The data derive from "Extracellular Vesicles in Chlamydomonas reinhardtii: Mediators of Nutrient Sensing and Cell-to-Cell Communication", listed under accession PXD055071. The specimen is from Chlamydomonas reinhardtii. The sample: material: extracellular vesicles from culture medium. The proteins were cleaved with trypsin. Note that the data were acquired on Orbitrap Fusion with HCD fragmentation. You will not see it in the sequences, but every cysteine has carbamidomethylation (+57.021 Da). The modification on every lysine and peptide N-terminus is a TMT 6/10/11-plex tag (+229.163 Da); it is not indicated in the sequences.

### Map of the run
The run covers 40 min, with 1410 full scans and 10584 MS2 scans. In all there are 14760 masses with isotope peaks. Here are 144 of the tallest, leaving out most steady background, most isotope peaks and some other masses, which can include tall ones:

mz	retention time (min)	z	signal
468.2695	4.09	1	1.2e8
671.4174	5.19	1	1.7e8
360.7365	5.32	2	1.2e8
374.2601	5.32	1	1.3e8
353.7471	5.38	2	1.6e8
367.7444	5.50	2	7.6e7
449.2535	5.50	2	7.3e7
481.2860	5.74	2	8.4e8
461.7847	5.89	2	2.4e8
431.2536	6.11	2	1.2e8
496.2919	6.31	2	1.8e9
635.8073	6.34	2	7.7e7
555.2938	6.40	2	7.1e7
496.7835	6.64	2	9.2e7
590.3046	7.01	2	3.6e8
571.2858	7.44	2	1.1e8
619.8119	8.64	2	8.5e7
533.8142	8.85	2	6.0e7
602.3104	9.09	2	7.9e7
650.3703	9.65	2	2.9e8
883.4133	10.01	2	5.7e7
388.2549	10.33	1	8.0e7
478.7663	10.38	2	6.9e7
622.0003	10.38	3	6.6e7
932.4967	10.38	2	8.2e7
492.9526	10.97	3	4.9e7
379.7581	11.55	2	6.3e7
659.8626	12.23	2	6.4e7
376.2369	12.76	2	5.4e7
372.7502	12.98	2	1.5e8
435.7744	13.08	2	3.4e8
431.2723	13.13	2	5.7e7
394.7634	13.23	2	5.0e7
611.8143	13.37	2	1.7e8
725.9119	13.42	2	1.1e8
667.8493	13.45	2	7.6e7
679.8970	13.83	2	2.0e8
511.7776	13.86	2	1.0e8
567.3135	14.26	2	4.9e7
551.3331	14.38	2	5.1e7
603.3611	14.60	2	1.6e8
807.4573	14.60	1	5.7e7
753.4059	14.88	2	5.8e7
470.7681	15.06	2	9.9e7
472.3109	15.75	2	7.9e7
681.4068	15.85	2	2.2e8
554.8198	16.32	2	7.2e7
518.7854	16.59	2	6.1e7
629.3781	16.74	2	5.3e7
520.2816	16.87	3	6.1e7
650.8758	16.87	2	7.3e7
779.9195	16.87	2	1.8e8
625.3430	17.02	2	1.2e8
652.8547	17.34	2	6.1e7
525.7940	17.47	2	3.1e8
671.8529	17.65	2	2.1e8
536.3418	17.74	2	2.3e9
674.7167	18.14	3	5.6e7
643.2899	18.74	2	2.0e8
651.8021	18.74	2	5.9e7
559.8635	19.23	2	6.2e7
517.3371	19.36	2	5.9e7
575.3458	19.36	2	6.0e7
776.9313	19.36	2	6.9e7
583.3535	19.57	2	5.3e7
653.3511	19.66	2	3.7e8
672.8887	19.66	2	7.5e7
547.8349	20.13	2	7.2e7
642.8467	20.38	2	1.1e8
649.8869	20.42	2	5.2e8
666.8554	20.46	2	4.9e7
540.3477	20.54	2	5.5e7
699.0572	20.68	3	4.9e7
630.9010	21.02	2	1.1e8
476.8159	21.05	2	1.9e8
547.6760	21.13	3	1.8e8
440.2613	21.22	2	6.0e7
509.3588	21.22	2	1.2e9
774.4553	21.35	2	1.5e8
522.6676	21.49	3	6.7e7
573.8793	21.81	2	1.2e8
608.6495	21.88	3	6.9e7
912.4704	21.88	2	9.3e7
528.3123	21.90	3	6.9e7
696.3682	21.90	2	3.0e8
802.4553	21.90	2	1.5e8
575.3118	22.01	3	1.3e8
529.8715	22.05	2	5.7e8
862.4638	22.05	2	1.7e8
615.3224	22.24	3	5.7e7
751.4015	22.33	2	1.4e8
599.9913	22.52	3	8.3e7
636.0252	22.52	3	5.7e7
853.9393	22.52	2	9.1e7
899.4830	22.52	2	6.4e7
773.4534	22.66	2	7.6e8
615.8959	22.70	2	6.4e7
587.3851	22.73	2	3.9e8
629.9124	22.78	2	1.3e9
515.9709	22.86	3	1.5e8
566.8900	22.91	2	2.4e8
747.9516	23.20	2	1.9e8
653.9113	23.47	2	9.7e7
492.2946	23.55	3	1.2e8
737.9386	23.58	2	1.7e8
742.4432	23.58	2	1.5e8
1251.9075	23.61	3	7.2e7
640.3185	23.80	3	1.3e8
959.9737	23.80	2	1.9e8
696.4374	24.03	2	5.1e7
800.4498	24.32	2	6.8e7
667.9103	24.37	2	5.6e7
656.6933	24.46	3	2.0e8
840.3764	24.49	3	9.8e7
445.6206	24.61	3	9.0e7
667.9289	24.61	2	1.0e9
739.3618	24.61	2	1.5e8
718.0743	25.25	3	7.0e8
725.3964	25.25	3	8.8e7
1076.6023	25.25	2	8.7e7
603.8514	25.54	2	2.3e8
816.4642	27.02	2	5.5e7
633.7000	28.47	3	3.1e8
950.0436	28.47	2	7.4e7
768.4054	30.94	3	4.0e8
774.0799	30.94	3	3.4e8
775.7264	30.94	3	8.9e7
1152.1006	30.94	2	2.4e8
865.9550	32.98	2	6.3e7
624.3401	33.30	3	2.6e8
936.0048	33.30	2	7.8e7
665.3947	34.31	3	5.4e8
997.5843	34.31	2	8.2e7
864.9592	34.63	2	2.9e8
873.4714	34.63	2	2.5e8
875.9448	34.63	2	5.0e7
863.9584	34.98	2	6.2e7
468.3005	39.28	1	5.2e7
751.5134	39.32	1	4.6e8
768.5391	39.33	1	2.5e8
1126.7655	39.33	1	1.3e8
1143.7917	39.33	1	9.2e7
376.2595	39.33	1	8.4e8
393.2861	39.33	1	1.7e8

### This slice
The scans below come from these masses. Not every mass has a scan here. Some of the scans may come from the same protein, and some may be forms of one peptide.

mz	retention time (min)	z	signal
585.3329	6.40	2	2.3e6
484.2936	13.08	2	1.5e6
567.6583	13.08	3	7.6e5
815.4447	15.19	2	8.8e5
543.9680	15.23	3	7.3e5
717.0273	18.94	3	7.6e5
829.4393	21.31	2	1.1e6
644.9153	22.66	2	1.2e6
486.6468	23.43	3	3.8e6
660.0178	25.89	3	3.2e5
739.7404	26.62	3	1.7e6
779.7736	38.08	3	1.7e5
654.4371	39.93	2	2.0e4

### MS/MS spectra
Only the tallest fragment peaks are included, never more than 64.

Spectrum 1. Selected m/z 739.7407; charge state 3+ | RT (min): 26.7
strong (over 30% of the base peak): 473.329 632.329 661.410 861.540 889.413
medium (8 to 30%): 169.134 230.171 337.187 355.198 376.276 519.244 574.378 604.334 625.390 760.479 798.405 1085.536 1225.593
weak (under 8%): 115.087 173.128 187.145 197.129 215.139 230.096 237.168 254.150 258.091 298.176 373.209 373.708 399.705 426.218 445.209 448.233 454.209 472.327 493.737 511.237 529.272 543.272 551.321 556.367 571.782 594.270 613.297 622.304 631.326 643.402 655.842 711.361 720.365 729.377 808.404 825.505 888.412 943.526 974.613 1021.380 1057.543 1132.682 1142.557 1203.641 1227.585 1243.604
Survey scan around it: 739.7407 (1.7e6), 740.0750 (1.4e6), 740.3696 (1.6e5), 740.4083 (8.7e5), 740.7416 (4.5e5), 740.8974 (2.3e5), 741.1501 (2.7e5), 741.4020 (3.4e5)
Annotated peaks: {"169.134": "internal-PV-CO", "187.145": "internal-TI-CO", "197.129": "internal-PV", "215.139": "internal-TI", "230.096": "internal-PC-CO", "230.171": "tag ion", "237.168": "y2++", "254.150": "internal-PVG", "258.091": "internal-PC", "355.198": "internal-PVGT", "373.209": "internal-GTIT", "376.276": "y1", "473.329": "y2", "511.237": "internal-PCPVG", "519.244": "b2", "556.367": "y3-H2O", "574.378": "y3", "604.334": "a3", "632.329": "b3", "643.402": "y4-H2O", "661.410": "y4", "729.377": "b4", "760.479": "y5", "889.413": "b5", "974.613": "y7", "1057.543": "a7", "1085.536": "b7", "1132.682": "y9", "1142.557": "b8", "1225.593": "b9-H2O", "1243.604": "b9"}
Putative peptide: ECIPCPVGTITVSTPK
Certainty: 0.99
Source protein: Tyrosine-protein kinase ephrin type A/B receptor-like domain-containing protein (CHLRE_06g309900v5, A0A2K3DRK8)

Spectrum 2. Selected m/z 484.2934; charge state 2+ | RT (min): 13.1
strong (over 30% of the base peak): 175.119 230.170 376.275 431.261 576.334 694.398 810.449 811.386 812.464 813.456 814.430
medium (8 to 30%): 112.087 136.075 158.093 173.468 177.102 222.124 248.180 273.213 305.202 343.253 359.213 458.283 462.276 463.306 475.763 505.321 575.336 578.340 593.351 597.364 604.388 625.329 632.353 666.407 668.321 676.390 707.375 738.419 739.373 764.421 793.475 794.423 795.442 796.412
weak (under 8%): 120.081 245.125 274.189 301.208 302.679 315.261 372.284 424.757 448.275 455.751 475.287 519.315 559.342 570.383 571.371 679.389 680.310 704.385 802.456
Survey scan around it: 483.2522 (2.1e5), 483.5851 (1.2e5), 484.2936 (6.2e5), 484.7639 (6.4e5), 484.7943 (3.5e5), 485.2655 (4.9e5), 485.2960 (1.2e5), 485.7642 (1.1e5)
Annotated peaks: none
Putative peptide: no reliable match

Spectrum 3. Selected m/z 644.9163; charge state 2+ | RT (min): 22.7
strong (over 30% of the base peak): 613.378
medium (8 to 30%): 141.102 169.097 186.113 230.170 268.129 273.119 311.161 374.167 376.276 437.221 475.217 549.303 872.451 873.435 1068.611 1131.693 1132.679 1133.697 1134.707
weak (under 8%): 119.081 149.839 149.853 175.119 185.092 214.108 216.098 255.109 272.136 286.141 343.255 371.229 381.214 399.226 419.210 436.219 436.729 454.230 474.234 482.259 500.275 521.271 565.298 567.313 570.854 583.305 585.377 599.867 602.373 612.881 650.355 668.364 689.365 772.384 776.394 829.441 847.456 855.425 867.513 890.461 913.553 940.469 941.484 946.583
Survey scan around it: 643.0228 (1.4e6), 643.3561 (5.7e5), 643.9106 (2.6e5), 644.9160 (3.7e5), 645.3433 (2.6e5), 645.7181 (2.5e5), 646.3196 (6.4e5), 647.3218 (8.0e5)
Annotated peaks: {"230.170": "tag ion", "343.255": "b1", "376.276": "y1", "585.377": "b3", "913.553": "b7", "946.583": "y7"}
Putative peptide: LLELSGAK
Certainty: 0.50
Alternatives: LLEQVTK (prob. 0.10)
The evidence is split between these peptides.
Source protein: Uncharacterized protein (CHLRE_13g562850v5, A8HR79), if the peptide is right

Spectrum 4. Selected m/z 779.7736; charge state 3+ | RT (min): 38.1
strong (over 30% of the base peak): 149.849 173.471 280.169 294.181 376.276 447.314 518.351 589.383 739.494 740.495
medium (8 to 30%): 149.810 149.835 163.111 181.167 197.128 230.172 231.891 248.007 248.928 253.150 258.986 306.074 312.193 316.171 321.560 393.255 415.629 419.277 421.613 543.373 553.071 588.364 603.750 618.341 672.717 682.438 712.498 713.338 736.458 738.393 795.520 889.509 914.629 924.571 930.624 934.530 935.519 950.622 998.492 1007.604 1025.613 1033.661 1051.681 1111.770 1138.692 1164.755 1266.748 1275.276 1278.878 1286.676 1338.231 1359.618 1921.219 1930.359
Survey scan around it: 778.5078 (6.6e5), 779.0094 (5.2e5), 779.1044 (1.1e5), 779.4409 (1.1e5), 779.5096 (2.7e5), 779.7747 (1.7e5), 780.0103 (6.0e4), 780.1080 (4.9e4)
Annotated peaks: {"230.172": "tag ion", "376.276": "y1", "447.314": "y2", "518.351": "y3", "589.383": "y4", "682.438": "b4", "736.458": "y5", "795.520": "b5", "924.571": "b6", "1007.604": "b7-H2O", "1025.613": "b7", "1138.692": "b8", "1266.748": "b9"}
Putative peptide: IPELLETIQADM[Oxidation]FAAAK selected as M+2
Certainty: 0.99
Source protein: proline--tRNA ligase (CHLRE_10g429100v5, A0A2K3D9Q8)

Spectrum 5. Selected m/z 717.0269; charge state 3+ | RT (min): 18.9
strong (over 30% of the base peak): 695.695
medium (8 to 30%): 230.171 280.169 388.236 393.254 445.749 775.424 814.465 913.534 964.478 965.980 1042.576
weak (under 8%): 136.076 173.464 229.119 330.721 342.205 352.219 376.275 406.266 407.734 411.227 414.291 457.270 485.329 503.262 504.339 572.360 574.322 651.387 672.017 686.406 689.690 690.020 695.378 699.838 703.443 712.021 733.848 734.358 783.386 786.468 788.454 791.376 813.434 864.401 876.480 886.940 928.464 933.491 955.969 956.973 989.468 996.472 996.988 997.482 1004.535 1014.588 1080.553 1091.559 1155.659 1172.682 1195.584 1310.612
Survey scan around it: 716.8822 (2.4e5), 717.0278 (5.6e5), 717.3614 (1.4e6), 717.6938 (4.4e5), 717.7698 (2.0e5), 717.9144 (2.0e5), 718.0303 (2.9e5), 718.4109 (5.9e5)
Annotated peaks: {"136.076": "Imm-Y", "230.171": "tag ion", "330.721": "y3++", "376.275": "y1", "388.236": "y4++", "445.749": "y5++", "503.262": "y6++", "504.339": "y2", "574.322": "b3-CH4SO", "695.695": "prec-CH4SO+++", "699.838": "y9++", "788.454": "b5-CH4SO", "886.940": "y12++", "1080.553": "b7-CH4SO", "1195.584": "b8-CH4SO", "1310.612": "b9-CH4SO"}
Putative peptide: M[Oxidation]FNITYEDDDRQK
Certainty: 0.90
Source protein: proline--tRNA ligase (CHLRE_10g429100v5, A0A2K3D9Q8)

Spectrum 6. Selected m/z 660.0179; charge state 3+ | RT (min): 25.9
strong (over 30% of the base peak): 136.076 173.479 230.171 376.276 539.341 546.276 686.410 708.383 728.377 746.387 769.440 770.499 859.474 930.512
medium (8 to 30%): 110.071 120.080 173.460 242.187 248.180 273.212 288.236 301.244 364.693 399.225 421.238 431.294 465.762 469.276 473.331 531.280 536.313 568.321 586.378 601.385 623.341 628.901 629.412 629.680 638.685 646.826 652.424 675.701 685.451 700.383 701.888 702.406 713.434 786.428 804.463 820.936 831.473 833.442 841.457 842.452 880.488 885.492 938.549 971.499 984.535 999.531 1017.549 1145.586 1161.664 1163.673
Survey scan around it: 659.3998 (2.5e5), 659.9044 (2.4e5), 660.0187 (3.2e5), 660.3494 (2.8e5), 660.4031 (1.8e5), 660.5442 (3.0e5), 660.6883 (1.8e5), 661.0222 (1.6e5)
Annotated peaks: {"120.080": "Imm-F", "136.076": "Imm-Y", "230.171": "tag ion", "376.276": "y1", "539.341": "y2", "546.276": "b3", "638.685": "prec-CH4SO+++", "686.410": "y3", "708.383": "y10-NH3++", "728.377": "b5-H2O", "746.387": "b5", "833.442": "y4", "841.457": "b6-H2O", "842.452": "b6-NH3", "859.474": "b6", "930.512": "b7", "984.535": "y6-CH4SO", "999.531": "b8-H2O", "1017.549": "b8"}
Putative peptide: SNDLSLASQM[Oxidation]FYK
Certainty: 0.99
Source protein: Uncharacterized protein (CHLRE_17g728150v5, A8J6T1)

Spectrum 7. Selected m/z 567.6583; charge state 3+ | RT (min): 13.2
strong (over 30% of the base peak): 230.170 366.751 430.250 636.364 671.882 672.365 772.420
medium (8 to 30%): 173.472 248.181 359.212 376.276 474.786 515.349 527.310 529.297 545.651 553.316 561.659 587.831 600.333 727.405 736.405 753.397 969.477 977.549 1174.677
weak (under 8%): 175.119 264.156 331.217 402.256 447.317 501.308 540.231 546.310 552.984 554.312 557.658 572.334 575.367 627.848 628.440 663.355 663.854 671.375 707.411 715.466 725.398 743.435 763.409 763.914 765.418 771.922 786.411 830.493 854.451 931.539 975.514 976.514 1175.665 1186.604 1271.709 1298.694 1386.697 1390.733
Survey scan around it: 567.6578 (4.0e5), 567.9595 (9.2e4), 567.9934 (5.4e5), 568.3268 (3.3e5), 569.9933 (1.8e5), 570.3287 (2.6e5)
Annotated peaks: {"230.170": "tag ion", "331.217": "a1", "359.212": "b1", "366.751": "y4++", "376.276": "y1", "402.256": "a2", "430.250": "b2", "474.786": "y6++", "515.349": "y2-NH3", "527.310": "b3", "540.231": "internal-PPETD", "561.659": "prec-H2O+++", "587.831": "y8++", "627.848": "y9-NH3++", "628.440": "y3-NH3", "636.364": "y9++", "663.355": "b10++", "663.854": "b10++ M+1", "671.882": "y10++", "715.466": "y4-NH3", "753.397": "b5", "830.493": "y5-NH3", "854.451": "b6", "931.539": "y6-NH3", "969.477": "b7", "1174.677": "y8", "1271.709": "y9"}
Putative peptide: EAPPETDSLRK
Certainty: 0.99
Source protein: Uncharacterized protein (CHLRE_08g375850v5, A0A2K3DHN5)

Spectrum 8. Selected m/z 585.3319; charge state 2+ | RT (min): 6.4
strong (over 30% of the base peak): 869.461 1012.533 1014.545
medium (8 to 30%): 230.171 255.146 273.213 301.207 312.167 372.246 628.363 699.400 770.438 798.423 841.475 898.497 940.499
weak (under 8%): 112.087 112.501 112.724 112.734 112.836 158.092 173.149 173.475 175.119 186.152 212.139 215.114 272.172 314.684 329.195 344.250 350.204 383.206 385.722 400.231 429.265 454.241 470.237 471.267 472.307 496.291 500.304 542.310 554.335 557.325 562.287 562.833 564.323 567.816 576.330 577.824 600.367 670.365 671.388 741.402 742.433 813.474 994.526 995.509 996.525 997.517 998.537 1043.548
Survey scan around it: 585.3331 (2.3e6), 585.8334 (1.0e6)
Annotated peaks: {"112.087": "Imm-R-NH3", "158.092": "y1-NH3", "175.119": "y1", "230.171": "tag ion", "255.146": "y2-NH3", "272.172": "y2", "273.213": "a1", "301.207": "b1", "312.167": "y3-NH3", "329.195": "y3", "344.250": "a2", "372.246": "b2", "383.206": "y4-NH3", "400.231": "y4", "429.265": "b3", "454.241": "y5-NH3", "471.267": "y5", "472.307": "a4", "500.304": "b4", "542.310": "y6", "557.325": "b5", "576.330": "prec-H2O++", "600.367": "a6", "628.363": "b6", "670.365": "y8", "699.400": "b7", "741.402": "y9", "770.438": "b8", "798.423": "y10", "813.474": "a9", "841.475": "b9", "869.461": "y11", "898.497": "b10"}
Putative peptide: AAGAGAAAAGPR
Certainty: 0.99
Source protein: TRAF3-interacting protein 1 (CHLRE_11g467739v5, A8JBY2)

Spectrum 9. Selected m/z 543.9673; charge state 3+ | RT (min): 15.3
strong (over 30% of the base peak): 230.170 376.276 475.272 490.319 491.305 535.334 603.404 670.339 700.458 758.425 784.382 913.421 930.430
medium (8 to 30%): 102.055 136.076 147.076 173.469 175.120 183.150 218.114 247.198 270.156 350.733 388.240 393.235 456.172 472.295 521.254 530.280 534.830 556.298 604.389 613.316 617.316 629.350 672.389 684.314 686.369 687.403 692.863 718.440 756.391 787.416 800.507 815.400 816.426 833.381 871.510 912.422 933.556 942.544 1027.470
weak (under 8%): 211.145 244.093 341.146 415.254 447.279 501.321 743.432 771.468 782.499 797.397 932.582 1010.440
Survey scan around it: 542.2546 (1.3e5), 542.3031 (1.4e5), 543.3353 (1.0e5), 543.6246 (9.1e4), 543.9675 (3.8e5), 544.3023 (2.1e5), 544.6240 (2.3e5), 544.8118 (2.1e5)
Annotated peaks: {"102.055": "Imm-E", "230.170": "tag ion", "244.093": "internal-GGE", "341.146": "internal-PGGE", "350.733": "y4++", "376.276": "y1", "388.240": "b2", "447.279": "a3", "456.172": "internal-PGGED", "475.272": "b3", "490.319": "y2", "603.404": "y3", "613.316": "y10-NH3++", "629.350": "b5", "686.369": "b6", "700.458": "y4", "797.397": "b7-H2O", "912.422": "b8-H2O", "930.430": "b8"}
Putative peptide: SASPGGEDPLNK
Certainty: 0.99
Source protein: TRAF3-interacting protein 1 (CHLRE_11g467739v5, A8JBY2)

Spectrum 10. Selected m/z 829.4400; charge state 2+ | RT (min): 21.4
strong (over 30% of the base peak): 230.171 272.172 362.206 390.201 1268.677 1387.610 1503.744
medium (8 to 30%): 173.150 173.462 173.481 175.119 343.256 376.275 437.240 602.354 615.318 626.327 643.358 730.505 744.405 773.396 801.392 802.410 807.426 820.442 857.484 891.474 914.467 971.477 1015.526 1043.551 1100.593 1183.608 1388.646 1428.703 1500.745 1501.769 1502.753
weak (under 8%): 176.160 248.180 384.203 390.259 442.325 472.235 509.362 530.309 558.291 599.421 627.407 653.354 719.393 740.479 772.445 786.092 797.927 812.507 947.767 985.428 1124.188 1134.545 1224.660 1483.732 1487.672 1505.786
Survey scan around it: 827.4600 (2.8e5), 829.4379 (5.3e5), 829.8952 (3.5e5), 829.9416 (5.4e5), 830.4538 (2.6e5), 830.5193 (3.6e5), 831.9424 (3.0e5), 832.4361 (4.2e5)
Annotated peaks: {"175.119": "y1", "230.171": "tag ion", "362.206": "a1", "390.201": "b1", "558.291": "b3", "615.318": "b4", "626.327": "y7-NH3", "643.358": "y7", "744.405": "y8", "773.396": "a5", "801.392": "b5", "820.442": "prec-H2O++", "857.484": "y9", "914.467": "b6", "1015.526": "b7", "1043.551": "y10", "1100.593": "y11", "1183.608": "b9", "1268.677": "y13", "1483.732": "b13"}
Putative peptide: CPAGWITPAAGTAR
Certainty: 0.99
Source protein: Tyrosine-protein kinase ephrin type A/B receptor-like domain-containing protein (CHLRE_06g309900v5, A0A2K3DRK8)

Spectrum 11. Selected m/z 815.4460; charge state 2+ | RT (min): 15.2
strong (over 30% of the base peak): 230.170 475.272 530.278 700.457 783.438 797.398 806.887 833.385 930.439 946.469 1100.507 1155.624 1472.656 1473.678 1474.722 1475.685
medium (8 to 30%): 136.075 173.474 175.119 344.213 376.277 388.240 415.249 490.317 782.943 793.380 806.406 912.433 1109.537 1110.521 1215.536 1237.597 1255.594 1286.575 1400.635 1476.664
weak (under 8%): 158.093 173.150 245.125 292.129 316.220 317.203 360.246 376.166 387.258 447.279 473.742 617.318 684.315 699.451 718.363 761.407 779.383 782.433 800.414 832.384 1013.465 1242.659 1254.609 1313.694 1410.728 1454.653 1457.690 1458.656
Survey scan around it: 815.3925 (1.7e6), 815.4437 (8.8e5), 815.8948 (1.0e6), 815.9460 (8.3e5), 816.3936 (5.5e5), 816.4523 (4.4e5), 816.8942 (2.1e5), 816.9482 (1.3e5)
The same neutral mass as scan 9, in a different charge state and at about the same time. The peaks in common include that scan's b2, b3, b8, y1, y2 and y4.
Annotated peaks: {"230.170": "tag ion", "317.203": "b1", "360.246": "a2", "376.277": "y1", "388.240": "b2", "447.279": "a3", "475.272": "b3", "490.317": "y2", "700.457": "y4", "797.398": "b7-H2O", "912.433": "b8-H2O", "930.439": "b8", "1155.624": "y9", "1237.597": "b11-NH3", "1242.659": "y10", "1254.609": "b11", "1313.694": "y11"}
Putative peptide: SASPGGEDPLNK
Certainty: 0.99
Source protein: TRAF3-interacting protein 1 (CHLRE_11g467739v5, A8JBY2)
Probably co-isolated: NADSTDLYQMSR [z=2] - y1 175.119, b2 415.249, b3 530.278, y5 684.315, b5 718.363, b6 833.385, b7 946.469, y9 1100.507, b8 1109.537, y10 1215.536, y11 1286.575

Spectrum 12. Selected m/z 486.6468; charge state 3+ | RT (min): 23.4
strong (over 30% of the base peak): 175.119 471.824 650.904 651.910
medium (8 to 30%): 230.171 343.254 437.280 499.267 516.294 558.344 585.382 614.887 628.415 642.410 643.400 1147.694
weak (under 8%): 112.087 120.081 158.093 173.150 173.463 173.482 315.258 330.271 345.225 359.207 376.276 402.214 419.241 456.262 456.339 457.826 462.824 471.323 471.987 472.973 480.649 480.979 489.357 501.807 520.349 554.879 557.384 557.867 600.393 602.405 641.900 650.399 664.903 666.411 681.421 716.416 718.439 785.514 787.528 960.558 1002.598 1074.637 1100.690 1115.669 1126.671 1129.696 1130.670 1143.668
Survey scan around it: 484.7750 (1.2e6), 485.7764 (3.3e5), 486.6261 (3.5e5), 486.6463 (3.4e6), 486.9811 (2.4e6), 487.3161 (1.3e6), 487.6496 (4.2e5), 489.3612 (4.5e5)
Annotated peaks: {"112.087": "Imm-R-NH3", "120.081": "Imm-F", "158.093": "y1-NH3", "175.119": "y1", "230.171": "tag ion", "315.258": "a1", "343.254": "b1", "402.214": "y3-NH3", "419.241": "y3", "437.280": "y5++", "456.339": "b2", "462.824": "b4-H2O++", "471.824": "b4++", "480.649": "prec-H2O+++", "480.979": "prec-H2O+++ M+1", "499.267": "y4-NH3", "516.294": "y4", "520.349": "b5++", "557.384": "a3", "558.344": "y7++", "585.382": "b3", "600.393": "internal-LEK", "642.410": "b7++", "1002.598": "y6", "1115.669": "y7"}
Putative peptide: LLEKPPFR
Certainty: 0.99
Source protein: TRAF3-interacting protein 1 (CHLRE_11g467739v5, A8JBY2)

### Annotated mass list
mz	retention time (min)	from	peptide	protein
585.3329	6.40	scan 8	AAGAGAAAAGPR	TRAF3-interacting protein 1 (A8JBY2)
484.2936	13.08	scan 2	not assigned	-
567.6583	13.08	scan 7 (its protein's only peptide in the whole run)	EAPPETDSLRK	Uncharacterized protein (A0A2K3DHN5) (rests on one peptide)
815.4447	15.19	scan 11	SASPGGEDPLNK	TRAF3-interacting protein 1 (A8JBY2)
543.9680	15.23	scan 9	SASPGGEDPLNK	TRAF3-interacting protein 1 (A8JBY2)
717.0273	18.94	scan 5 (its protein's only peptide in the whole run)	M[Oxidation]FNITYEDDDRQK	proline--tRNA ligase (A0A2K3D9Q8) (rests on one peptide)
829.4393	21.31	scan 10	CPAGWITPAAGTAR	Tyrosine-protein kinase ephrin type A/B receptor-like domain-containing protein (A0A2K3DRK8)
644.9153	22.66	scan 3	LLELSGAK (uncertain)	Uncharacterized protein (A8HR79), if the peptide is right
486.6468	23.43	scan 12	LLEKPPFR	TRAF3-interacting protein 1 (A8JBY2)
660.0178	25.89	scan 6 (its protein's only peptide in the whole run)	SNDLSLASQM[Oxidation]FYK	Uncharacterized protein (A8J6T1) (rests on one peptide)
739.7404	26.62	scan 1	ECIPCPVGTITVSTPK	Tyrosine-protein kinase ephrin type A/B receptor-like domain-containing protein (A0A2K3DRK8)
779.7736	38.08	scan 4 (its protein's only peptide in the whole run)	IPELLETIQADM[Oxidation]FAAAK selected as M+2	proline--tRNA ligase (A0A2K3D9Q8) (rests on one peptide)
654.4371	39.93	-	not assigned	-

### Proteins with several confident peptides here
- Scans 1 and 10: 2 peptides of Tyrosine-protein kinase ephrin type A/B receptor-like domain-containing protein (CHLRE_06g309900v5, A0A2K3DRK8). These scans cover residues 109-124 and 625-638 of its 928 residues.
- Scans 4 and 5: 2 peptides of proline--tRNA ligase (CHLRE_10g429100v5, A0A2K3D9Q8). These scans cover residues 296-308 and 443-459 of its 546 residues.
- Scans 8, 9, 11 and 12: 3 peptides of TRAF3-interacting protein 1 (CHLRE_11g467739v5, A8JBY2). These scans cover residues 28-35, 241-252 and 390-401 of its 510 residues.